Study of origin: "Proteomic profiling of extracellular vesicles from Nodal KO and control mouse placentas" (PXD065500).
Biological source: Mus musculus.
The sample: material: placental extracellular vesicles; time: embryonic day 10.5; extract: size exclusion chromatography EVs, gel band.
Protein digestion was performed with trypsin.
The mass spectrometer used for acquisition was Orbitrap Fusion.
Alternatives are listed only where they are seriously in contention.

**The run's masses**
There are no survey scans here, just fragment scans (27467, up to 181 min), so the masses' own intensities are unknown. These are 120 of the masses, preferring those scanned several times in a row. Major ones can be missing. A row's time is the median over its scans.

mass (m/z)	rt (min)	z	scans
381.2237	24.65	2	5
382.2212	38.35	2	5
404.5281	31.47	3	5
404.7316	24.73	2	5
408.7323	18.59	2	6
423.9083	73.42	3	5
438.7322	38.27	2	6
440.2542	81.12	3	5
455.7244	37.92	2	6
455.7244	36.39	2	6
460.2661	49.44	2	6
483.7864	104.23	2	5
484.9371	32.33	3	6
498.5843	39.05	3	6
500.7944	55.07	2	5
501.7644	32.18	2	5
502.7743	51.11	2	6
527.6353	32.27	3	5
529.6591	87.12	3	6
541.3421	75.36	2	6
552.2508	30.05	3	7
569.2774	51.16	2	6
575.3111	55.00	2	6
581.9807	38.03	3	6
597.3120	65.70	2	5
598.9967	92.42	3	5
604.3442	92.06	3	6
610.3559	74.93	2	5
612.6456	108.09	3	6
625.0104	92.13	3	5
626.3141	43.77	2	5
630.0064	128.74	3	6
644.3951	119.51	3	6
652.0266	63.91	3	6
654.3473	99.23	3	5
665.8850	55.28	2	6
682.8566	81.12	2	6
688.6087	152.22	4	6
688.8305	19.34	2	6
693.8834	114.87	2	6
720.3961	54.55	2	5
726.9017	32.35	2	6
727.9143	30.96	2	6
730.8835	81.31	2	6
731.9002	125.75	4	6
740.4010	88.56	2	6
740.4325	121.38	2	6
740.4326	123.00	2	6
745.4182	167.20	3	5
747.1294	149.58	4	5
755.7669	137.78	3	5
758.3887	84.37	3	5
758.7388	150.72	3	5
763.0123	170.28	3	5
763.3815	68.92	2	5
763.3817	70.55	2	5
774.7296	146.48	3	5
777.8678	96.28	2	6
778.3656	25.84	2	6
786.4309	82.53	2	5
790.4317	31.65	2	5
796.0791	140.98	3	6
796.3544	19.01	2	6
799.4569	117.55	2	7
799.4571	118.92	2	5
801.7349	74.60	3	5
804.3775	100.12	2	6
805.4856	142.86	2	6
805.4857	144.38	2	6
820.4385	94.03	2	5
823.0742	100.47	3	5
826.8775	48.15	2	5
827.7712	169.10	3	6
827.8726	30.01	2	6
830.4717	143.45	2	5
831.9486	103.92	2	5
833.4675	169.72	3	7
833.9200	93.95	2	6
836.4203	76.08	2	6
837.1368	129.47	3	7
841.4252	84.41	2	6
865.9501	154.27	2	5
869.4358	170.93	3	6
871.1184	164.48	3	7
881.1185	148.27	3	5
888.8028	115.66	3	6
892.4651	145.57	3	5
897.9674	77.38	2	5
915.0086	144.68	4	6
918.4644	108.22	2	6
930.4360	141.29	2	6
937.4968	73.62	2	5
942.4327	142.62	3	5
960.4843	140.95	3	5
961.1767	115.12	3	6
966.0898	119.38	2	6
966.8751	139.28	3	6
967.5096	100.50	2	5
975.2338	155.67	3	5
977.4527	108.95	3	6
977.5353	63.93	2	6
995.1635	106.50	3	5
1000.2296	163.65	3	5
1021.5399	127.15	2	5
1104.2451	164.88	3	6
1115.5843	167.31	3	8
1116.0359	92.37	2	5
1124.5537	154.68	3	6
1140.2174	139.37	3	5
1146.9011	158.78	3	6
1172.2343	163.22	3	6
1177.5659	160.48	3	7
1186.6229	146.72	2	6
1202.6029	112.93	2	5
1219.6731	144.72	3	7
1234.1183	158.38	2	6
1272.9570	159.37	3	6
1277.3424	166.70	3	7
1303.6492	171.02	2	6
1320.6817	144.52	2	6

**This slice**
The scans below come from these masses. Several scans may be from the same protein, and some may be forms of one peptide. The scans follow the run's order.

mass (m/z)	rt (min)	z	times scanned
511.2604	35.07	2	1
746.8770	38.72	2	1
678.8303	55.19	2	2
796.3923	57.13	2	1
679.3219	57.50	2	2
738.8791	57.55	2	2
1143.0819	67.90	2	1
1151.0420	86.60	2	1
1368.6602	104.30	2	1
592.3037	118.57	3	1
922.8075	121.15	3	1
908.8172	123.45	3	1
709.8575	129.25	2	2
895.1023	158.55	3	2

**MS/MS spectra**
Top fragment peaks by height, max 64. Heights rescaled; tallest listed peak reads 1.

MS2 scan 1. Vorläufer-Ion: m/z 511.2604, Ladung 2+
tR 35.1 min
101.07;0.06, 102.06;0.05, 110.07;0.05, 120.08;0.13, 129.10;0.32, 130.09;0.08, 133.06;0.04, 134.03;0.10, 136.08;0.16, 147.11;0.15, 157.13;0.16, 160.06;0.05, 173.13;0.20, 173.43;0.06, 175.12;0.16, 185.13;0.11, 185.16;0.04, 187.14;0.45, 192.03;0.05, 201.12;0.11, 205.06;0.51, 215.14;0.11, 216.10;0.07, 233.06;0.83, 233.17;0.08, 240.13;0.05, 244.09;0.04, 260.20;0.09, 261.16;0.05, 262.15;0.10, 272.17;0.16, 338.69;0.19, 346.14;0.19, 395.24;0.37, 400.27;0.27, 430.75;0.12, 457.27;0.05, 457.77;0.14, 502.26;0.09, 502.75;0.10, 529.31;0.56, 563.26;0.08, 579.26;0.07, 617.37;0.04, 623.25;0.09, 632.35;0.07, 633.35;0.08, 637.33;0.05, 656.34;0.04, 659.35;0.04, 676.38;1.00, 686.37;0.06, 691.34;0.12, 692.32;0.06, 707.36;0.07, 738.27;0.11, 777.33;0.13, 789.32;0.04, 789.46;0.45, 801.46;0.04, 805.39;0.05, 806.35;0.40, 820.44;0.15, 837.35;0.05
Best match: C[+58.0055]ALFEKPR 0.90
Peak labels:
101.07;0.06 = unknown, 102.06;0.05 = imm. E, 110.07;0.05 = unknown, 120.08;0.13 = imm. F, 129.10;0.32 = unknown, 130.09;0.08 = unknown, 133.06;0.04 = unknown, 134.03;0.10 = a1, 136.08;0.16 = unknown, 147.11;0.15 = unknown, 157.13;0.16 = internal-AL-CO, 160.06;0.05 = unknown, 173.13;0.20 = unknown, 173.43;0.06 = unknown, 175.12;0.16 = y1, 185.13;0.11 = internal-AL, 185.16;0.04 = unknown, 187.14;0.45 = unknown, 192.03;0.05 = unknown, 201.12;0.11 = unknown, 205.06;0.51 = a2, 215.14;0.11 = unknown, 216.10;0.07 = unknown, 233.06;0.83 = b2, 233.17;0.08 = internal-LF-CO, 240.13;0.05 = unknown, 244.09;0.04 = unknown, 260.20;0.09 = unknown, 261.16;0.05 = internal-LF, 262.15;0.10 = unknown, 272.17;0.16 = y2, 338.69;0.19 = y5^2, 346.14;0.19 = b3, 395.24;0.37 = y6^2, 400.27;0.27 = y3, 430.75;0.12 = y7^2, 457.27;0.05 = unknown, 457.77;0.14 = unknown, 502.26;0.09 = parent-H2O^2, 502.75;0.10 = parent-NH3^2, 529.31;0.56 = y4, 563.26;0.08 = unknown, 579.26;0.07 = unknown, 617.37;0.04 = unknown, 623.25;0.09 = unknown, 632.35;0.07 = unknown, 633.35;0.08 = unknown, 637.33;0.05 = unknown, 656.34;0.04 = unknown, 659.35;0.04 = y5-NH3, 676.38;1.00 = y5, 686.37;0.06 = unknown, 691.34;0.12 = unknown, 692.32;0.06 = unknown, 707.36;0.07 = unknown, 738.27;0.11 = unknown, 777.33;0.13 = unknown, 789.32;0.04 = unknown, 789.46;0.45 = y6, 801.46;0.04 = unknown, 805.39;0.05 = unknown, 806.35;0.40 = unknown, 820.44;0.15 = unknown, 837.35;0.05 = unknown

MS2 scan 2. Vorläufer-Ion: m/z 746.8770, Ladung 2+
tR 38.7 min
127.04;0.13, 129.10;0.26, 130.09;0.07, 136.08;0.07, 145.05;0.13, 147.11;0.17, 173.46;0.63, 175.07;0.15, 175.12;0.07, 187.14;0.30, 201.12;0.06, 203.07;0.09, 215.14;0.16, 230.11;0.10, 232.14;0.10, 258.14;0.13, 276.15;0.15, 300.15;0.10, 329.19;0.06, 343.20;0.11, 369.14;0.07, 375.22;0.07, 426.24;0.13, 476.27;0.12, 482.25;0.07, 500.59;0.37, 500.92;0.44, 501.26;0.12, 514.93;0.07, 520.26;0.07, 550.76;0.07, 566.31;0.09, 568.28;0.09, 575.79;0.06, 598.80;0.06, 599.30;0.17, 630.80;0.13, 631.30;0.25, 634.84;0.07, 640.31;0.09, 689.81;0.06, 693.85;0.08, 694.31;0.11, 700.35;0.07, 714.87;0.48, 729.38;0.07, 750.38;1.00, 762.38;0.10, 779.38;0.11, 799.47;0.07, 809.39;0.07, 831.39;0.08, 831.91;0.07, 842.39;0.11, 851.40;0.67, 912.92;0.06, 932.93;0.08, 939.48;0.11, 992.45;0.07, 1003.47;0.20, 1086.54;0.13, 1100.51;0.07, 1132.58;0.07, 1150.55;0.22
Best match: TLQFGHM(+15.99)SVTVEK 0.99
Peak labels:
127.04;0.13 = unknown, 129.10;0.26 = y1-H2O, 130.09;0.07 = y1-NH3, 136.08;0.07 = unknown, 145.05;0.13 = unknown, 147.11;0.17 = y1, 173.46;0.63 = unknown, 175.07;0.15 = unknown, 175.12;0.07 = unknown, 187.14;0.30 = a2, 201.12;0.06 = unknown, 203.07;0.09 = unknown, 215.14;0.16 = b2, 230.11;0.10 = unknown, 232.14;0.10 = unknown, 258.14;0.13 = y2-H2O, 276.15;0.15 = y2, 300.15;0.10 = unknown, 329.19;0.06 = unknown, 343.20;0.11 = b3, 369.14;0.07 = unknown, 375.22;0.07 = y3, 426.24;0.13 = unknown, 476.27;0.12 = y4, 482.25;0.07 = unknown, 500.59;0.37 = unknown, 500.92;0.44 = unknown, 501.26;0.12 = unknown, 514.93;0.07 = unknown, 520.26;0.07 = unknown, 550.76;0.07 = b10-H2O^2, 566.31;0.09 = unknown, 568.28;0.09 = unknown, 575.79;0.06 = unknown, 598.80;0.06 = unknown, 599.30;0.17 = unknown, 630.80;0.13 = y11-H2O^2, 631.30;0.25 = y11-NH3^2, 634.84;0.07 = unknown, 640.31;0.09 = unknown, 689.81;0.06 = unknown, 693.85;0.08 = unknown, 694.31;0.11 = unknown, 700.35;0.07 = unknown, 714.87;0.48 = parent-CH4SO^2, 729.38;0.07 = unknown, 750.38;1.00 = unknown, 762.38;0.10 = unknown, 779.38;0.11 = unknown, 799.47;0.07 = unknown, 809.39;0.07 = unknown, 831.39;0.08 = unknown, 831.91;0.07 = unknown, 842.39;0.11 = unknown, 851.40;0.67 = unknown, 912.92;0.06 = unknown, 932.93;0.08 = unknown, 939.48;0.11 = y9-CH4SO, 992.45;0.07 = unknown, 1003.47;0.20 = y9, 1086.54;0.13 = y10-CH4SO, 1100.51;0.07 = b10-H2O, 1132.58;0.07 = unknown, 1150.55;0.22 = y10

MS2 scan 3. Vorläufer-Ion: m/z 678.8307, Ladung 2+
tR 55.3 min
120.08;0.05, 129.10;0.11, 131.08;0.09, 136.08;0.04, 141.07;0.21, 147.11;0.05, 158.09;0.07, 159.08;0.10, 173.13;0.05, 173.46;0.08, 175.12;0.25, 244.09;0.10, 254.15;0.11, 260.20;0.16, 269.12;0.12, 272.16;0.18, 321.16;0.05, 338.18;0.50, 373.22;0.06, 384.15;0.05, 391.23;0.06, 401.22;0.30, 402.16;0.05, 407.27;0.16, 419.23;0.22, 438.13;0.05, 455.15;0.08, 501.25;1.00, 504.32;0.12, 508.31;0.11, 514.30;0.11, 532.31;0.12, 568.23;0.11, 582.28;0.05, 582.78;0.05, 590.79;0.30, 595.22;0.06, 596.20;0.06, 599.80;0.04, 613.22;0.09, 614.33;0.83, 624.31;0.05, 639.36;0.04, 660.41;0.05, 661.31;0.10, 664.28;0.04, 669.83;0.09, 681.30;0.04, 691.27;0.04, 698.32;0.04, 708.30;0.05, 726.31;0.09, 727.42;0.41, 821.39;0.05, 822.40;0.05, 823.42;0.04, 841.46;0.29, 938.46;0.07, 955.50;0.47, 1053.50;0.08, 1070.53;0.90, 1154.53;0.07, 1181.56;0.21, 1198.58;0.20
Best match: GTQDNNLLYYR 0.99
Peak labels:
120.08;0.05 = unknown, 129.10;0.11 = unknown, 131.08;0.09 = a2, 136.08;0.04 = imm. Y, 141.07;0.21 = b2-H2O, 147.11;0.05 = unknown, 158.09;0.07 = y1-NH3, 159.08;0.10 = b2, 173.13;0.05 = unknown, 173.46;0.08 = unknown, 175.12;0.25 = y1, 244.09;0.10 = internal-QD, 254.15;0.11 = unknown, 260.20;0.16 = unknown, 269.12;0.12 = b3-H2O, 272.16;0.18 = unknown, 321.16;0.05 = y2-NH3, 338.18;0.50 = y2, 373.22;0.06 = unknown, 384.15;0.05 = b4-H2O, 391.23;0.06 = unknown, 401.22;0.30 = unknown, 402.16;0.05 = b4, 407.27;0.16 = unknown, 419.23;0.22 = unknown, 438.13;0.05 = unknown, 455.15;0.08 = unknown, 501.25;1.00 = y3, 504.32;0.12 = unknown, 508.31;0.11 = unknown, 514.30;0.11 = unknown, 532.31;0.12 = unknown, 568.23;0.11 = unknown, 582.28;0.05 = unknown, 582.78;0.05 = unknown, 590.79;0.30 = y9-H2O^2, 595.22;0.06 = unknown, 596.20;0.06 = unknown, 599.80;0.04 = y9^2, 613.22;0.09 = b6-NH3, 614.33;0.83 = y4, 624.31;0.05 = unknown, 639.36;0.04 = unknown, 660.41;0.05 = unknown, 661.31;0.10 = unknown, 664.28;0.04 = unknown, 669.83;0.09 = parent-H2O^2, 681.30;0.04 = unknown, 691.27;0.04 = unknown, 698.32;0.04 = unknown, 708.30;0.05 = unknown, 726.31;0.09 = b7-NH3, 727.42;0.41 = y5, 821.39;0.05 = unknown, 822.40;0.05 = unknown, 823.42;0.04 = unknown, 841.46;0.29 = y6, 938.46;0.07 = unknown, 955.50;0.47 = y7, 1053.50;0.08 = y8-NH3, 1070.53;0.90 = y8, 1154.53;0.07 = unknown, 1181.56;0.21 = y9-NH3, 1198.58;0.20 = y9

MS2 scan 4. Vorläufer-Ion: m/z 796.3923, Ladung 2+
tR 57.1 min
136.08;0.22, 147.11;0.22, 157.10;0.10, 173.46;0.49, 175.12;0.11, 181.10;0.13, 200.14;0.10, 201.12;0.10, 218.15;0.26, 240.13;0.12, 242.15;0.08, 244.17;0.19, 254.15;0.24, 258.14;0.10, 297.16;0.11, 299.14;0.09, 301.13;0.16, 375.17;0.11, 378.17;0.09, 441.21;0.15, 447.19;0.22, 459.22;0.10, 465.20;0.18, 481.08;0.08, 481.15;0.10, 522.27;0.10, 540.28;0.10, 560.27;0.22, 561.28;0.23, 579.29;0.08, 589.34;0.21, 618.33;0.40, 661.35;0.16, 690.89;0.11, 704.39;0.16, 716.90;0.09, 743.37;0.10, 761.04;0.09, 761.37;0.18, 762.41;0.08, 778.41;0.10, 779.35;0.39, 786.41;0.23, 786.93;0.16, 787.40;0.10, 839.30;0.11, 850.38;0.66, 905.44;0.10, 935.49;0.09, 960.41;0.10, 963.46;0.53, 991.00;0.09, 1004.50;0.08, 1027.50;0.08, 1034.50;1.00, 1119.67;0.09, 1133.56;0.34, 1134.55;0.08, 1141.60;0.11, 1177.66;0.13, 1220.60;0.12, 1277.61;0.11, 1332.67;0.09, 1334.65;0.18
Best match: GVTGGSVAIAC[+58.0055]PYNPK 0.90
Peak labels:
136.08;0.22 = imm. Y, 147.11;0.22 = y1, 157.10;0.10 = b2, 173.46;0.49 = unknown, 175.12;0.11 = unknown, 181.10;0.13 = unknown, 200.14;0.10 = unknown, 201.12;0.10 = internal-VT, 218.15;0.26 = unknown, 240.13;0.12 = b3-H2O, 242.15;0.08 = unknown, 244.17;0.19 = y2, 254.15;0.24 = unknown, 258.14;0.10 = b3, 297.16;0.11 = b4-H2O, 299.14;0.09 = unknown, 301.13;0.16 = unknown, 375.17;0.11 = internal-PYN, 378.17;0.09 = unknown, 441.21;0.15 = b6-H2O, 447.19;0.22 = unknown, 459.22;0.10 = b6, 465.20;0.18 = unknown, 481.08;0.08 = unknown, 481.15;0.10 = unknown, 522.27;0.10 = unknown, 540.28;0.10 = b7-H2O, 560.27;0.22 = unknown, 561.28;0.23 = unknown, 579.29;0.08 = unknown, 589.34;0.21 = unknown, 618.33;0.40 = y5, 661.35;0.16 = unknown, 690.89;0.11 = unknown, 704.39;0.16 = unknown, 716.90;0.09 = unknown, 743.37;0.10 = unknown, 761.04;0.09 = unknown, 761.37;0.18 = unknown, 762.41;0.08 = unknown, 778.41;0.10 = unknown, 779.35;0.39 = y6, 786.41;0.23 = unknown, 786.93;0.16 = unknown, 787.40;0.10 = parent-H2O^2, 839.30;0.11 = unknown, 850.38;0.66 = y7, 905.44;0.10 = unknown, 935.49;0.09 = unknown, 960.41;0.10 = unknown, 963.46;0.53 = y8, 991.00;0.09 = unknown, 1004.50;0.08 = unknown, 1027.50;0.08 = unknown, 1034.50;1.00 = y9, 1119.67;0.09 = unknown, 1133.56;0.34 = y10, 1134.55;0.08 = unknown, 1141.60;0.11 = unknown, 1177.66;0.13 = unknown, 1220.60;0.12 = y11, 1277.61;0.11 = y12, 1332.67;0.09 = unknown, 1334.65;0.18 = y13

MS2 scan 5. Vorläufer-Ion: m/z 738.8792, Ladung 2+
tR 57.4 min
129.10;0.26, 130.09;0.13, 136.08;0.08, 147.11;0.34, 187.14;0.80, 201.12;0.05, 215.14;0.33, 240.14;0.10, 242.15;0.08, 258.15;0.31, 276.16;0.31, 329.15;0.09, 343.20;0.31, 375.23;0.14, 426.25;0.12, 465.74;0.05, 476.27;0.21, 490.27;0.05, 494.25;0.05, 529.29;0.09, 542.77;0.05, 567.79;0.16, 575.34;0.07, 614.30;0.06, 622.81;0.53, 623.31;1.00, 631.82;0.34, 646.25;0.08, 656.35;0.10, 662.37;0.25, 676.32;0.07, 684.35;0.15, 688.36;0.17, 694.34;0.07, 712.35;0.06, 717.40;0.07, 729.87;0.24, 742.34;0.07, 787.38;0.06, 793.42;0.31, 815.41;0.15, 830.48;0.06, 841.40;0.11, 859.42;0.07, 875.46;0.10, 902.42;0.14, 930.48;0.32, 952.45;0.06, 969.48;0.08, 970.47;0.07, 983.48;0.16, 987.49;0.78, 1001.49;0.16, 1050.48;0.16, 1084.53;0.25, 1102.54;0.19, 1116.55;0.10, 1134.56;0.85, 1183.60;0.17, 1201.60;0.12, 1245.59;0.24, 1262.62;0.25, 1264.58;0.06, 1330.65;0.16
Relative to scan 2, the neutral mass is about 16.00 Da lighter. The peaks in common include scan 2's b2, b3, y1, y2, y3 and y4. Moved by the same mass: scan 2's y9 to 987.49, y10 to 1134.56.
Best match: TLQFGHMSVTVEK 0.99
Peak labels:
129.10;0.26 = y1-H2O, 130.09;0.13 = y1-NH3, 136.08;0.08 = unknown, 147.11;0.34 = y1, 187.14;0.80 = a2, 201.12;0.05 = internal-VT, 215.14;0.33 = b2, 240.14;0.10 = unknown, 242.15;0.08 = internal-LQ, 258.15;0.31 = y2-H2O, 276.16;0.31 = y2, 329.15;0.09 = unknown, 343.20;0.31 = b3, 375.23;0.14 = y3, 426.25;0.12 = unknown, 465.74;0.05 = y8^2, 476.27;0.21 = y4, 490.27;0.05 = b4, 494.25;0.05 = y9^2, 529.29;0.09 = unknown, 542.77;0.05 = b10-H2O^2, 567.79;0.16 = y10^2, 575.34;0.07 = y5, 614.30;0.06 = unknown, 622.81;0.53 = y11-H2O^2, 623.31;1.00 = y11-NH3^2, 631.82;0.34 = y11^2, 646.25;0.08 = unknown, 656.35;0.10 = a6, 662.37;0.25 = y6, 676.32;0.07 = unknown, 684.35;0.15 = b6, 688.36;0.17 = y12^2, 694.34;0.07 = unknown, 712.35;0.06 = unknown, 717.40;0.07 = unknown, 729.87;0.24 = parent-H2O^2, 742.34;0.07 = unknown, 787.38;0.06 = unknown, 793.42;0.31 = y7, 815.41;0.15 = unknown, 830.48;0.06 = unknown, 841.40;0.11 = unknown, 859.42;0.07 = unknown, 875.46;0.10 = unknown, 902.42;0.14 = b8, 930.48;0.32 = y8, 952.45;0.06 = unknown, 969.48;0.08 = y9-H2O, 970.47;0.07 = y9-NH3, 983.48;0.16 = b9-H2O, 987.49;0.78 = y9, 1001.49;0.16 = b9, 1050.48;0.16 = unknown, 1084.53;0.25 = b10-H2O, 1102.54;0.19 = b10, 1116.55;0.10 = y10-H2O, 1134.56;0.85 = y10, 1183.60;0.17 = b11-H2O, 1201.60;0.12 = b11, 1245.59;0.24 = y11-NH3, 1262.62;0.25 = y11, 1264.58;0.06 = unknown, 1330.65;0.16 = b12

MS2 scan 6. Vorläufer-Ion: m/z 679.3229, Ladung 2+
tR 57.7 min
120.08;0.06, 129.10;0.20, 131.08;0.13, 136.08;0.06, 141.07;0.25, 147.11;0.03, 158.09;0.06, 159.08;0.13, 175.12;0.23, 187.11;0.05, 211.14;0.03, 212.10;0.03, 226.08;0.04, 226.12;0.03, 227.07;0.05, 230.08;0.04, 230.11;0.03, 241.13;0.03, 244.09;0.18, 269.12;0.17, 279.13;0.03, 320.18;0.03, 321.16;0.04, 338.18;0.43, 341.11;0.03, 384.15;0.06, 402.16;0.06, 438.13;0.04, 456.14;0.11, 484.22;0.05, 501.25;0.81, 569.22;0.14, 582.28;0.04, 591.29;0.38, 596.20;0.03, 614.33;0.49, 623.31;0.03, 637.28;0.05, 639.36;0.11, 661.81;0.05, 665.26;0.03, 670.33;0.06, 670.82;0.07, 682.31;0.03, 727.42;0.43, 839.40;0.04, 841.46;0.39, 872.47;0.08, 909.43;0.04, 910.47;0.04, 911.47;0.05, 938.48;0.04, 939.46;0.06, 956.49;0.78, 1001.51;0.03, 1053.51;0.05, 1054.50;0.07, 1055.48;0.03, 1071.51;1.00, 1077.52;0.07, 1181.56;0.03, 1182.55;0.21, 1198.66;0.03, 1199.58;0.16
Best match: GTQDN(+0.98)NLLYYR 0.40
Peak labels:
120.08;0.06 = unknown, 129.10;0.20 = unknown, 131.08;0.13 = a2, 136.08;0.06 = imm. Y, 141.07;0.25 = b2-H2O, 147.11;0.03 = unknown, 158.09;0.06 = y1-NH3, 159.08;0.13 = b2, 175.12;0.23 = y1, 187.11;0.05 = unknown, 211.14;0.03 = unknown, 212.10;0.03 = internal-TQ-H2O, 226.08;0.04 = unknown, 226.12;0.03 = unknown, 227.07;0.05 = unknown, 230.08;0.04 = internal-N(+0.98)N, 230.11;0.03 = internal-TQ, 241.13;0.03 = unknown, 244.09;0.18 = internal-QD, 269.12;0.17 = b3-H2O, 279.13;0.03 = unknown, 320.18;0.03 = unknown, 321.16;0.04 = y2-NH3, 338.18;0.43 = y2, 341.11;0.03 = unknown, 384.15;0.06 = b4-H2O, 402.16;0.06 = b4, 438.13;0.04 = unknown, 456.14;0.11 = unknown, 484.22;0.05 = y3-NH3, 501.25;0.81 = y3, 569.22;0.14 = unknown, 582.28;0.04 = unknown, 591.29;0.38 = y9-H2O^2, 596.20;0.03 = unknown, 614.33;0.49 = y4, 623.31;0.03 = unknown, 637.28;0.05 = unknown, 639.36;0.11 = unknown, 661.81;0.05 = unknown, 665.26;0.03 = unknown, 670.33;0.06 = unknown, 670.82;0.07 = unknown, 682.31;0.03 = unknown, 727.42;0.43 = y5, 839.40;0.04 = b8-H2O, 841.46;0.39 = y6, 872.47;0.08 = unknown, 909.43;0.04 = unknown, 910.47;0.04 = unknown, 911.47;0.05 = unknown, 938.48;0.04 = unknown, 939.46;0.06 = y7-NH3, 956.49;0.78 = y7, 1001.51;0.03 = unknown, 1053.51;0.05 = y8-H2O, 1054.50;0.07 = unknown, 1055.48;0.03 = unknown, 1071.51;1.00 = y8, 1077.52;0.07 = unknown, 1181.56;0.03 = y9-H2O, 1182.55;0.21 = y9-NH3, 1198.66;0.03 = unknown, 1199.58;0.16 = y9

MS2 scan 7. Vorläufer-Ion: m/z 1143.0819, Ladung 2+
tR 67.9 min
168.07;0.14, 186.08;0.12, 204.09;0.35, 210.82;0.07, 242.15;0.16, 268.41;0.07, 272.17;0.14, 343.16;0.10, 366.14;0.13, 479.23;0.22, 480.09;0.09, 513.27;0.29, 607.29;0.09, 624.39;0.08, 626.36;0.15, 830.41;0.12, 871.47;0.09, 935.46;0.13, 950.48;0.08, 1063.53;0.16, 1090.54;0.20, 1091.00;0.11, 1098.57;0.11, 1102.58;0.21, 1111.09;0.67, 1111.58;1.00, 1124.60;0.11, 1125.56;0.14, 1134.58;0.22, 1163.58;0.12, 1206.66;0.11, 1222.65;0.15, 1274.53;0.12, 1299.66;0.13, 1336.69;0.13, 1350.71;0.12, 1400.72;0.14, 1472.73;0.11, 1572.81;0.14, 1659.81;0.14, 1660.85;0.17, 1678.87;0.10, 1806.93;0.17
Best match: AVAAEALSTATHVQSQLQGM(+15.99)QK 0.90
Peak labels:
168.07;0.14 = unknown, 186.08;0.12 = unknown, 204.09;0.35 = unknown, 210.82;0.07 = unknown, 242.15;0.16 = b3, 268.41;0.07 = unknown, 272.17;0.14 = unknown, 343.16;0.10 = internal-AAEA, 366.14;0.13 = unknown, 479.23;0.22 = y4, 480.09;0.09 = unknown, 513.27;0.29 = b6, 607.29;0.09 = y5, 624.39;0.08 = unknown, 626.36;0.15 = b7, 830.41;0.12 = y15^2, 871.47;0.09 = y8-CH4SO, 935.46;0.13 = y8, 950.48;0.08 = unknown, 1063.53;0.16 = y9, 1090.54;0.20 = unknown, 1091.00;0.11 = unknown, 1098.57;0.11 = y21-H2O^2, 1102.58;0.21 = unknown, 1111.09;0.67 = parent-CH4SO^2, 1111.58;1.00 = parent-CH4SO^2 iso1, 1124.60;0.11 = unknown, 1125.56;0.14 = unknown, 1134.58;0.22 = parent-NH3^2, 1163.58;0.12 = unknown, 1206.66;0.11 = unknown, 1222.65;0.15 = b13, 1274.53;0.12 = unknown, 1299.66;0.13 = y11, 1336.69;0.13 = y12-CH4SO, 1350.71;0.12 = b14, 1400.72;0.14 = y12, 1472.73;0.11 = unknown, 1572.81;0.14 = y14, 1659.81;0.14 = y15, 1660.85;0.17 = b17-H2O, 1678.87;0.10 = b17, 1806.93;0.17 = b18

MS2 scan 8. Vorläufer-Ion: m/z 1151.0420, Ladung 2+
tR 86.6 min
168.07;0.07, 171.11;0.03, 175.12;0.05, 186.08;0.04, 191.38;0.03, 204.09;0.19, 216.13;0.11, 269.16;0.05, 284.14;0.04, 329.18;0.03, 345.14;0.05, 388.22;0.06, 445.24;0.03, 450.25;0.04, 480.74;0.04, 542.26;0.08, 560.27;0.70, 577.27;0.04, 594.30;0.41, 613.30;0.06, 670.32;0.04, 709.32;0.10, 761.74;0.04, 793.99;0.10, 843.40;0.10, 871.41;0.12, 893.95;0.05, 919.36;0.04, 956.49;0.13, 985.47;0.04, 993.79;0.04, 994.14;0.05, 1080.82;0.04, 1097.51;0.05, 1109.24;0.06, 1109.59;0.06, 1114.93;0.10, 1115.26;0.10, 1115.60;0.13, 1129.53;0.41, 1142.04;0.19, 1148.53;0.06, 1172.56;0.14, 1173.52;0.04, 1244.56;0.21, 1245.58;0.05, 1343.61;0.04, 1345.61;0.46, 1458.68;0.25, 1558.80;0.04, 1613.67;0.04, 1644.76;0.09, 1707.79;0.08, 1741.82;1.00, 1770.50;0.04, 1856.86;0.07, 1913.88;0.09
Best match: SKATGDPWLTDGSYLDGSGFAR 0.99
Peak labels:
168.07;0.07 = unknown, 171.11;0.03 = unknown, 175.12;0.05 = y1, 186.08;0.04 = unknown, 191.38;0.03 = unknown, 204.09;0.19 = unknown, 216.13;0.11 = b2, 269.16;0.05 = b3-H2O, 284.14;0.04 = internal-PW, 329.18;0.03 = unknown, 345.14;0.05 = internal-ATGD, 388.22;0.06 = b4, 445.24;0.03 = b5, 450.25;0.04 = y4, 480.74;0.04 = unknown, 542.26;0.08 = b6-H2O, 560.27;0.70 = b6, 577.27;0.04 = y6-NH3, 594.30;0.41 = y6, 613.30;0.06 = internal-PWLTD, 670.32;0.04 = internal-PWLTDG, 709.32;0.10 = y7, 761.74;0.04 = unknown, 793.99;0.10 = unknown, 843.40;0.10 = b8, 871.41;0.12 = y16^2, 893.95;0.05 = unknown, 919.36;0.04 = unknown, 956.49;0.13 = b9, 985.47;0.04 = y9, 993.79;0.04 = unknown, 994.14;0.05 = unknown, 1080.82;0.04 = unknown, 1097.51;0.05 = unknown, 1109.24;0.06 = unknown, 1109.59;0.06 = unknown, 1114.93;0.10 = unknown, 1115.26;0.10 = unknown, 1115.60;0.13 = unknown, 1129.53;0.41 = y11, 1142.04;0.19 = parent-H2O^2, 1148.53;0.06 = unknown, 1172.56;0.14 = b11, 1173.52;0.04 = unknown, 1244.56;0.21 = y12, 1245.58;0.05 = y12 iso1, 1343.61;0.04 = unknown, 1345.61;0.46 = y13, 1458.68;0.25 = y14, 1558.80;0.04 = unknown, 1613.67;0.04 = unknown, 1644.76;0.09 = y15, 1707.79;0.08 = b16, 1741.82;1.00 = y16, 1770.50;0.04 = unknown, 1856.86;0.07 = y17, 1913.88;0.09 = y18

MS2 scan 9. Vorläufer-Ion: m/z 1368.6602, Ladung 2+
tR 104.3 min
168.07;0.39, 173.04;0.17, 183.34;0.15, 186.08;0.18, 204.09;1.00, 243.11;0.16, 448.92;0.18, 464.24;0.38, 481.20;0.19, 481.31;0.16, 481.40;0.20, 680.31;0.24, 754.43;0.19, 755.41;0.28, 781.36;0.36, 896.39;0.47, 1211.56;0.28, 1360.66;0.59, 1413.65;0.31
Best match: KNQLAAQIQEAQAMLAMDTSETSEK 0.90
Peak labels:
168.07;0.39 = unknown, 173.04;0.17 = unknown, 183.34;0.15 = unknown, 186.08;0.18 = unknown, 204.09;1.00 = unknown, 243.11;0.16 = unknown, 448.92;0.18 = unknown, 464.24;0.38 = y4, 481.20;0.19 = unknown, 481.31;0.16 = unknown, 481.40;0.20 = unknown, 680.31;0.24 = y6, 754.43;0.19 = b7, 755.41;0.28 = unknown, 781.36;0.36 = y7, 896.39;0.47 = y8, 1211.56;0.28 = y11, 1360.66;0.59 = unknown, 1413.65;0.31 = y13

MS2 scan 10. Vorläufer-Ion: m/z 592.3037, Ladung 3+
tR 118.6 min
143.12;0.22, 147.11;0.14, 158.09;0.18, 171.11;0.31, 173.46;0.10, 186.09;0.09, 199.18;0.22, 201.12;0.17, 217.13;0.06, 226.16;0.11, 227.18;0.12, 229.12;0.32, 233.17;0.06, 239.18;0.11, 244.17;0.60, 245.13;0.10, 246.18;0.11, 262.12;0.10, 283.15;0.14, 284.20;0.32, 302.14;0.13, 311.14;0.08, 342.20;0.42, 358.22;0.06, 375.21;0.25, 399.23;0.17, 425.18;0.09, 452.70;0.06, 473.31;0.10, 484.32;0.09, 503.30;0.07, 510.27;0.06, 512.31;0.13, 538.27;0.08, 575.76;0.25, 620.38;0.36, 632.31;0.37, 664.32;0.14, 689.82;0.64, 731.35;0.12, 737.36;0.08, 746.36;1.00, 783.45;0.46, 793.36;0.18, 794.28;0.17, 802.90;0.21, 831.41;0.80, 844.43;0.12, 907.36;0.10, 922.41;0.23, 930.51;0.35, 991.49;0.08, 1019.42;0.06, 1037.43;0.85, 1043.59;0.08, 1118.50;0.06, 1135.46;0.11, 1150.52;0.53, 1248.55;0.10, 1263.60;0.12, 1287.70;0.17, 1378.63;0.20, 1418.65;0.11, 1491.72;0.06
Best match: LGILDLLDEEC[+58.0055]KMPK 0.90
Peak labels:
143.12;0.22 = a2, 147.11;0.14 = y1, 158.09;0.18 = unknown, 171.11;0.31 = b2, 173.46;0.10 = unknown, 186.09;0.09 = unknown, 199.18;0.22 = internal-IL-CO, 201.12;0.17 = internal-LD-CO, 217.13;0.06 = unknown, 226.16;0.11 = y2-H2O, 227.18;0.12 = internal-IL, 229.12;0.32 = internal-LD, 233.17;0.06 = unknown, 239.18;0.11 = unknown, 244.17;0.60 = y2, 245.13;0.10 = unknown, 246.18;0.11 = unknown, 262.12;0.10 = unknown, 283.15;0.14 = unknown, 284.20;0.32 = b3, 302.14;0.13 = unknown, 311.14;0.08 = unknown, 342.20;0.42 = internal-ILD, 358.22;0.06 = unknown, 375.21;0.25 = y3, 399.23;0.17 = internal-GILD, 425.18;0.09 = unknown, 452.70;0.06 = y7-H2O^2, 473.31;0.10 = unknown, 484.32;0.09 = a5, 503.30;0.07 = y4, 510.27;0.06 = unknown, 512.31;0.13 = b5, 538.27;0.08 = unknown, 575.76;0.25 = y9^2, 620.38;0.36 = unknown, 632.31;0.37 = y10^2, 664.32;0.14 = y5, 689.82;0.64 = y11^2, 731.35;0.12 = unknown, 737.36;0.08 = y12-H2O^2, 746.36;1.00 = y12^2, 783.45;0.46 = unknown, 793.36;0.18 = y6, 794.28;0.17 = unknown, 802.90;0.21 = y13^2, 831.41;0.80 = y14^2, 844.43;0.12 = unknown, 907.36;0.10 = unknown, 922.41;0.23 = y7, 930.51;0.35 = unknown, 991.49;0.08 = unknown, 1019.42;0.06 = y8-H2O, 1037.43;0.85 = y8, 1043.59;0.08 = unknown, 1118.50;0.06 = unknown, 1135.46;0.11 = unknown, 1150.52;0.53 = y9, 1248.55;0.10 = unknown, 1263.60;0.12 = y10, 1287.70;0.17 = unknown, 1378.63;0.20 = y11, 1418.65;0.11 = unknown, 1491.72;0.06 = y12

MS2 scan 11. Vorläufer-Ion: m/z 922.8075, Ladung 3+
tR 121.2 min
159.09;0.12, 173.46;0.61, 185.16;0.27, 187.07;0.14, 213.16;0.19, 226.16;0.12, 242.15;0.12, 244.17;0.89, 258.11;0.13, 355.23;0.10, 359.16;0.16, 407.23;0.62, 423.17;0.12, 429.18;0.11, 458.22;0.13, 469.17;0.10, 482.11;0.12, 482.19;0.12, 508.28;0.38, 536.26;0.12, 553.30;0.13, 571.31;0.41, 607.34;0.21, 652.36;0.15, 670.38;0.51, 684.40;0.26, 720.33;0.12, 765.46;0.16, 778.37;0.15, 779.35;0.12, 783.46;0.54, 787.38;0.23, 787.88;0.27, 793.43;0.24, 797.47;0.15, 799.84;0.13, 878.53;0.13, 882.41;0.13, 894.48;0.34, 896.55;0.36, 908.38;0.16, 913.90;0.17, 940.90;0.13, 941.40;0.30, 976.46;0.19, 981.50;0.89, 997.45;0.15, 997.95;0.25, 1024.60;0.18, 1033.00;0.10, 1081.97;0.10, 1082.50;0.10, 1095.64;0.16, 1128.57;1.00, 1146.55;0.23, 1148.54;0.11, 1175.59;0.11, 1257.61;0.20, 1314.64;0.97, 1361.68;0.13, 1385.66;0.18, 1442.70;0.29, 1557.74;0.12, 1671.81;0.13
Best match: VLTEQVLLQANDGAGEFSTWVTYPK 0.99
Peak labels:
159.09;0.12 = imm. W, 173.46;0.61 = unknown, 185.16;0.27 = a2, 187.07;0.14 = internal-GE, 213.16;0.19 = b2, 226.16;0.12 = y2-H2O, 242.15;0.12 = internal-LQ, 244.17;0.89 = y2, 258.11;0.13 = internal-EQ, 355.23;0.10 = internal-LLQ, 359.16;0.16 = internal-TEQ, 407.23;0.62 = y3, 423.17;0.12 = unknown, 429.18;0.11 = internal-QAND, 458.22;0.13 = internal-TEQV, 469.17;0.10 = unknown, 482.11;0.12 = unknown, 482.19;0.12 = unknown, 508.28;0.38 = y4, 536.26;0.12 = unknown, 553.30;0.13 = b5-H2O, 571.31;0.41 = b5, 607.34;0.21 = y5, 652.36;0.15 = b6-H2O, 670.38;0.51 = b6, 684.40;0.26 = unknown, 720.33;0.12 = unknown, 765.46;0.16 = b7-H2O, 778.37;0.15 = unknown, 779.35;0.12 = unknown, 783.46;0.54 = b7, 787.38;0.23 = unknown, 787.88;0.27 = unknown, 793.43;0.24 = y6, 797.47;0.15 = unknown, 799.84;0.13 = unknown, 878.53;0.13 = b8-H2O, 882.41;0.13 = unknown, 894.48;0.34 = y7, 896.55;0.36 = b8, 908.38;0.16 = unknown, 913.90;0.17 = unknown, 940.90;0.13 = unknown, 941.40;0.30 = unknown, 976.46;0.19 = unknown, 981.50;0.89 = y8, 997.45;0.15 = unknown, 997.95;0.25 = unknown, 1024.60;0.18 = b9, 1033.00;0.10 = unknown, 1081.97;0.10 = unknown, 1082.50;0.10 = unknown, 1095.64;0.16 = b10, 1128.57;1.00 = y9, 1146.55;0.23 = unknown, 1148.54;0.11 = unknown, 1175.59;0.11 = unknown, 1257.61;0.20 = y10, 1314.64;0.97 = y11, 1361.68;0.13 = unknown, 1385.66;0.18 = unknown, 1442.70;0.29 = y13, 1557.74;0.12 = unknown, 1671.81;0.13 = unknown

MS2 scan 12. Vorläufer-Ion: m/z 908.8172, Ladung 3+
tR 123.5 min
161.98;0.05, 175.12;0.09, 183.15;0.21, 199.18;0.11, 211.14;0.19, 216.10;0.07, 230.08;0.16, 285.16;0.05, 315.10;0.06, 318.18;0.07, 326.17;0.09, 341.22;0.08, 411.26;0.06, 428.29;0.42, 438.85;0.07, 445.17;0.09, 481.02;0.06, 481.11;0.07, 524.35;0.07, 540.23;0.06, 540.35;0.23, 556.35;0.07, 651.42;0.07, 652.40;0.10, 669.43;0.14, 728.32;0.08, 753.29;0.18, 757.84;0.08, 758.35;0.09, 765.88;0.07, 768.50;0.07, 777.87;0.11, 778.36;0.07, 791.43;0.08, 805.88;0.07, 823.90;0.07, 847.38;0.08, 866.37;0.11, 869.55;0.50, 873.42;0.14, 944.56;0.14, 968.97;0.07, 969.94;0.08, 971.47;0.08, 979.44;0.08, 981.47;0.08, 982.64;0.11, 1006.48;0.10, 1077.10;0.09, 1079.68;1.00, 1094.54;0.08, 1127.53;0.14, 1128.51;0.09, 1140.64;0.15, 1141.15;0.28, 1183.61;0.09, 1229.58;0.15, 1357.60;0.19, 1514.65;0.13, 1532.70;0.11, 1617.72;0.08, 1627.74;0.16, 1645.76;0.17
Best match: DNNTGATYPHLNFSIPITVLQPALK 0.90
Peak labels:
161.98;0.05 = unknown, 175.12;0.09 = unknown, 183.15;0.21 = internal-IP-CO, 199.18;0.11 = unknown, 211.14;0.19 = internal-IP, 216.10;0.07 = internal-NT, 230.08;0.16 = b2, 285.16;0.05 = unknown, 315.10;0.06 = unknown, 318.18;0.07 = unknown, 326.17;0.09 = unknown, 341.22;0.08 = internal-VLQ, 411.26;0.06 = y4-NH3, 428.29;0.42 = y4, 438.85;0.07 = unknown, 445.17;0.09 = b4, 481.02;0.06 = unknown, 481.11;0.07 = unknown, 524.35;0.07 = internal-PITVL, 540.23;0.06 = unknown, 540.35;0.23 = y10^2, 556.35;0.07 = y5, 651.42;0.07 = unknown, 652.40;0.10 = y6-NH3, 669.43;0.14 = y6, 728.32;0.08 = unknown, 753.29;0.18 = unknown, 757.84;0.08 = b14-H2O^2, 758.35;0.09 = b14-H2O^2 iso1, 765.88;0.07 = unknown, 768.50;0.07 = y7, 777.87;0.11 = unknown, 778.36;0.07 = unknown, 791.43;0.08 = unknown, 805.88;0.07 = unknown, 823.90;0.07 = unknown, 847.38;0.08 = unknown, 866.37;0.11 = unknown, 869.55;0.50 = y8, 873.42;0.14 = unknown, 944.56;0.14 = y17^2, 968.97;0.07 = unknown, 969.94;0.08 = unknown, 971.47;0.08 = unknown, 979.44;0.08 = unknown, 981.47;0.08 = unknown, 982.64;0.11 = y9, 1006.48;0.10 = unknown, 1077.10;0.09 = unknown, 1079.68;1.00 = y10, 1094.54;0.08 = unknown, 1127.53;0.14 = unknown, 1128.51;0.09 = unknown, 1140.64;0.15 = y21^2, 1141.15;0.28 = y21^2 iso1, 1183.61;0.09 = unknown, 1229.58;0.15 = unknown, 1357.60;0.19 = unknown, 1514.65;0.13 = unknown, 1532.70;0.11 = b14, 1617.72;0.08 = unknown, 1627.74;0.16 = b15-H2O, 1645.76;0.17 = b15

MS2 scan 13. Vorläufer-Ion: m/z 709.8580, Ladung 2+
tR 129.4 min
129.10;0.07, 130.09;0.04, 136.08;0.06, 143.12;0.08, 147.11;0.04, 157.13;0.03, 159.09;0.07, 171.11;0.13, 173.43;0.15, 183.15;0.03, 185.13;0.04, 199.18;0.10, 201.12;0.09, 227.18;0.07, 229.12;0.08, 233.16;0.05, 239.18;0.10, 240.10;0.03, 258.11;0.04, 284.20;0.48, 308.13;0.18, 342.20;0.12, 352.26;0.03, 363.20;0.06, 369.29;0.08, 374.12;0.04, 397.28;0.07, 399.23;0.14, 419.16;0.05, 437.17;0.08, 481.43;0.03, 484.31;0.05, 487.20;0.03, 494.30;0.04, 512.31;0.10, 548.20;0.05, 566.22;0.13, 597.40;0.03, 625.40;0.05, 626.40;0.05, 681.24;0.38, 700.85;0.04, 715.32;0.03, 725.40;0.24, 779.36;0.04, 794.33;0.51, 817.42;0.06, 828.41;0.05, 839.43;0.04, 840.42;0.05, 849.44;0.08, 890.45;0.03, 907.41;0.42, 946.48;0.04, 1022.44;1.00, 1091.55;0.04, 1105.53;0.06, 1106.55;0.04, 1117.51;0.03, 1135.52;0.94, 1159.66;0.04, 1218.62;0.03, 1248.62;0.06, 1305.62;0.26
Compared with scan 10, this peptide measures about 356.19 Da lighter. The peaks in common include scan 10's b2, b3, b5 and y1. Moved by the same mass: scan 10's y5 to 308.13 (y2 here), y6 to 437.17 (y3 here), y7 to 566.22 (y4 here), y8 to 681.24 (y5 here), y9 to 794.33 (y6 here).
Best match: LGILDLLDEEC[+58.0055]K 0.90
Peak labels:
129.10;0.07 = y1-H2O, 130.09;0.04 = y1-NH3, 136.08;0.06 = unknown, 143.12;0.08 = a2, 147.11;0.04 = y1, 157.13;0.03 = unknown, 159.09;0.07 = unknown, 171.11;0.13 = b2, 173.43;0.15 = unknown, 183.15;0.03 = unknown, 185.13;0.04 = unknown, 199.18;0.10 = internal-IL-CO, 201.12;0.09 = internal-LD-CO, 227.18;0.07 = internal-IL, 229.12;0.08 = internal-LD, 233.16;0.05 = unknown, 239.18;0.10 = unknown, 240.10;0.03 = unknown, 258.11;0.04 = unknown, 284.20;0.48 = b3, 308.13;0.18 = y2, 342.20;0.12 = internal-ILD, 352.26;0.03 = unknown, 363.20;0.06 = unknown, 369.29;0.08 = a4, 374.12;0.04 = internal-DEE, 397.28;0.07 = b4, 399.23;0.14 = internal-GILD, 419.16;0.05 = y3-H2O, 437.17;0.08 = y3, 481.43;0.03 = unknown, 484.31;0.05 = a5, 487.20;0.03 = internal-LDEE, 494.30;0.04 = b5-H2O, 512.31;0.10 = b5, 548.20;0.05 = y4-H2O, 566.22;0.13 = y4, 597.40;0.03 = a6, 625.40;0.05 = b6, 626.40;0.05 = unknown, 681.24;0.38 = y5, 700.85;0.04 = parent-H2O^2, 715.32;0.03 = unknown, 725.40;0.24 = unknown, 779.36;0.04 = unknown, 794.33;0.51 = y6, 817.42;0.06 = unknown, 828.41;0.05 = unknown, 839.43;0.04 = unknown, 840.42;0.05 = unknown, 849.44;0.08 = unknown, 890.45;0.03 = unknown, 907.41;0.42 = y7, 946.48;0.04 = unknown, 1022.44;1.00 = y8, 1091.55;0.04 = unknown, 1105.53;0.06 = unknown, 1106.55;0.04 = unknown, 1117.51;0.03 = y9-H2O, 1135.52;0.94 = y9, 1159.66;0.04 = unknown, 1218.62;0.03 = unknown, 1248.62;0.06 = y10, 1305.62;0.26 = y11

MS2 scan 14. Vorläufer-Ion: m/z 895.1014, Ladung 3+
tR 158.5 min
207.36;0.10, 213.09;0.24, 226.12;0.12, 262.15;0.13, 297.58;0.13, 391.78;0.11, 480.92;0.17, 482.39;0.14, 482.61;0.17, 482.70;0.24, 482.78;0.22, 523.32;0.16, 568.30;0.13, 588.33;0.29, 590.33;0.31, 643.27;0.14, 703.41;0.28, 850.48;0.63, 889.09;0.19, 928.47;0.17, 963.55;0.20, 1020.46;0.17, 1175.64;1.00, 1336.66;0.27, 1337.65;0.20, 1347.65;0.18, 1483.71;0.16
Best match: GAPLLAC[+58.0055]GSPFGAFC[+58.0055]PDIFLNTLSR 0.90
Peak labels:
207.36;0.10 = unknown, 213.09;0.24 = internal-PD, 226.12;0.12 = b3, 262.15;0.13 = y2, 297.58;0.13 = unknown, 391.78;0.11 = unknown, 480.92;0.17 = unknown, 482.39;0.14 = unknown, 482.61;0.17 = unknown, 482.70;0.24 = unknown, 482.78;0.22 = unknown, 523.32;0.16 = unknown, 568.30;0.13 = unknown, 588.33;0.29 = y10^2, 590.33;0.31 = y5, 643.27;0.14 = unknown, 703.41;0.28 = y6, 850.48;0.63 = y7, 889.09;0.19 = unknown, 928.47;0.17 = y16^2, 963.55;0.20 = unknown, 1020.46;0.17 = unknown, 1175.64;1.00 = y10, 1336.66;0.27 = y11, 1337.65;0.20 = y11 iso1, 1347.65;0.18 = b14, 1483.71;0.16 = unknown

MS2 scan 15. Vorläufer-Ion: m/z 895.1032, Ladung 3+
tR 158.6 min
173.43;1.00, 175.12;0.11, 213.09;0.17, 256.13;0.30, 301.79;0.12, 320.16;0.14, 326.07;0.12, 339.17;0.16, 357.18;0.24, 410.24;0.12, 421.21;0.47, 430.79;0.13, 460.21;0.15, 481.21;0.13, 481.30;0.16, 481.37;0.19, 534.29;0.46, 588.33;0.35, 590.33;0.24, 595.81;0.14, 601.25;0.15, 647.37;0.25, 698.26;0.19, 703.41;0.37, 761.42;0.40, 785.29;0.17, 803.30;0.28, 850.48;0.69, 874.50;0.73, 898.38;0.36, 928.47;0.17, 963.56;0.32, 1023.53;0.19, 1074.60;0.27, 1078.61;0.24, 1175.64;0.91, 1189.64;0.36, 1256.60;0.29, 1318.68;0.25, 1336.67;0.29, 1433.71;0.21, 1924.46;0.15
Same precursor as scan 14 and at about the same time. Recurring here: scan 14's y5, y6, y7, y10, y10^2, y11 and y16^2.
Best match: GAPLLAC[+58.0055]GSPFGAFC[+58.0055]PDIFLNTLSR 0.90
Peak labels:
173.43;1.00 = unknown, 175.12;0.11 = y1, 213.09;0.17 = unknown, 256.13;0.30 = unknown, 301.79;0.12 = unknown, 320.16;0.14 = unknown, 326.07;0.12 = unknown, 339.17;0.16 = unknown, 357.18;0.24 = unknown, 410.24;0.12 = unknown, 421.21;0.47 = unknown, 430.79;0.13 = unknown, 460.21;0.15 = unknown, 481.21;0.13 = unknown, 481.30;0.16 = unknown, 481.37;0.19 = unknown, 534.29;0.46 = unknown, 588.33;0.35 = y10^2, 590.33;0.24 = y5, 595.81;0.14 = unknown, 601.25;0.15 = unknown, 647.37;0.25 = unknown, 698.26;0.19 = unknown, 703.41;0.37 = y6, 761.42;0.40 = unknown, 785.29;0.17 = unknown, 803.30;0.28 = unknown, 850.48;0.69 = y7, 874.50;0.73 = unknown, 898.38;0.36 = unknown, 928.47;0.17 = y16^2, 963.56;0.32 = y8, 1023.53;0.19 = unknown, 1074.60;0.27 = unknown, 1078.61;0.24 = y9, 1175.64;0.91 = y10, 1189.64;0.36 = unknown, 1256.60;0.29 = unknown, 1318.68;0.25 = unknown, 1336.67;0.29 = y11, 1433.71;0.21 = unknown, 1924.46;0.15 = unknown

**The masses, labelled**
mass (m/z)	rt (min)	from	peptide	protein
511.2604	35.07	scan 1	C[+58.0055]ALFEKPR	Myo5a
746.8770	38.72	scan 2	TLQFGHM(+15.99)SVTVEK	Lama5
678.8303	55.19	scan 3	GTQDNNLLYYR	Lama5
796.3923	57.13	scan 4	GVTGGSVAIAC[+58.0055]PYNPK	Pigr
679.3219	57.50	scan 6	GTQDN(+0.98)NLLYYR (only a guess)	Lama5, if the peptide is right
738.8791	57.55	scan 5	TLQFGHMSVTVEK	Lama5
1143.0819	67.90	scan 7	AVAAEALSTATHVQSQLQGM(+15.99)QK	Lama5
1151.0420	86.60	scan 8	SKATGDPWLTDGSYLDGSGFAR	Lama5
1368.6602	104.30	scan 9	KNQLAAQIQEAQAMLAMDTSETSEK	Lama5
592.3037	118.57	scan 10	LGILDLLDEEC[+58.0055]KMPK	Myo5a
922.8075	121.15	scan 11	VLTEQVLLQANDGAGEFSTWVTYPK	Lama5
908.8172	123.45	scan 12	DNNTGATYPHLNFSIPITVLQPALK	Tysnd1
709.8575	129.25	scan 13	LGILDLLDEEC[+58.0055]K	Myo5a (or a close relative)
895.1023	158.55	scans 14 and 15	GAPLLAC[+58.0055]GSPFGAFC[+58.0055]PDIFLNTLSR	Tysnd1

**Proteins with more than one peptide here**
- Scans 1, 10 and 13: 3 peptides of Unconventional myosin-Va (Myo5a, Q99104). These scans cover residues 503-517 and 535-542 of its 1853 residues. 1 of the peptides could also come from a close relative.
- Scans 2, 3, 5, 7, 8, 9 and 11: 6 peptides of Laminin subunit alpha-5 (Lama5, Q61001). These scans cover residues 2606-2630, 2636-2657, 2840-2852, 2936-2957, 3159-3169 and 3572-3596 of its 3718 residues. Scan 6 may belong here too.
- Scans 12, 14 and 15: 2 peptides of Peroxisomal leader peptide-processing protease (Tysnd1, Q9DBA6). These scans cover residues 217-241 and 505-529 of its 568 residues.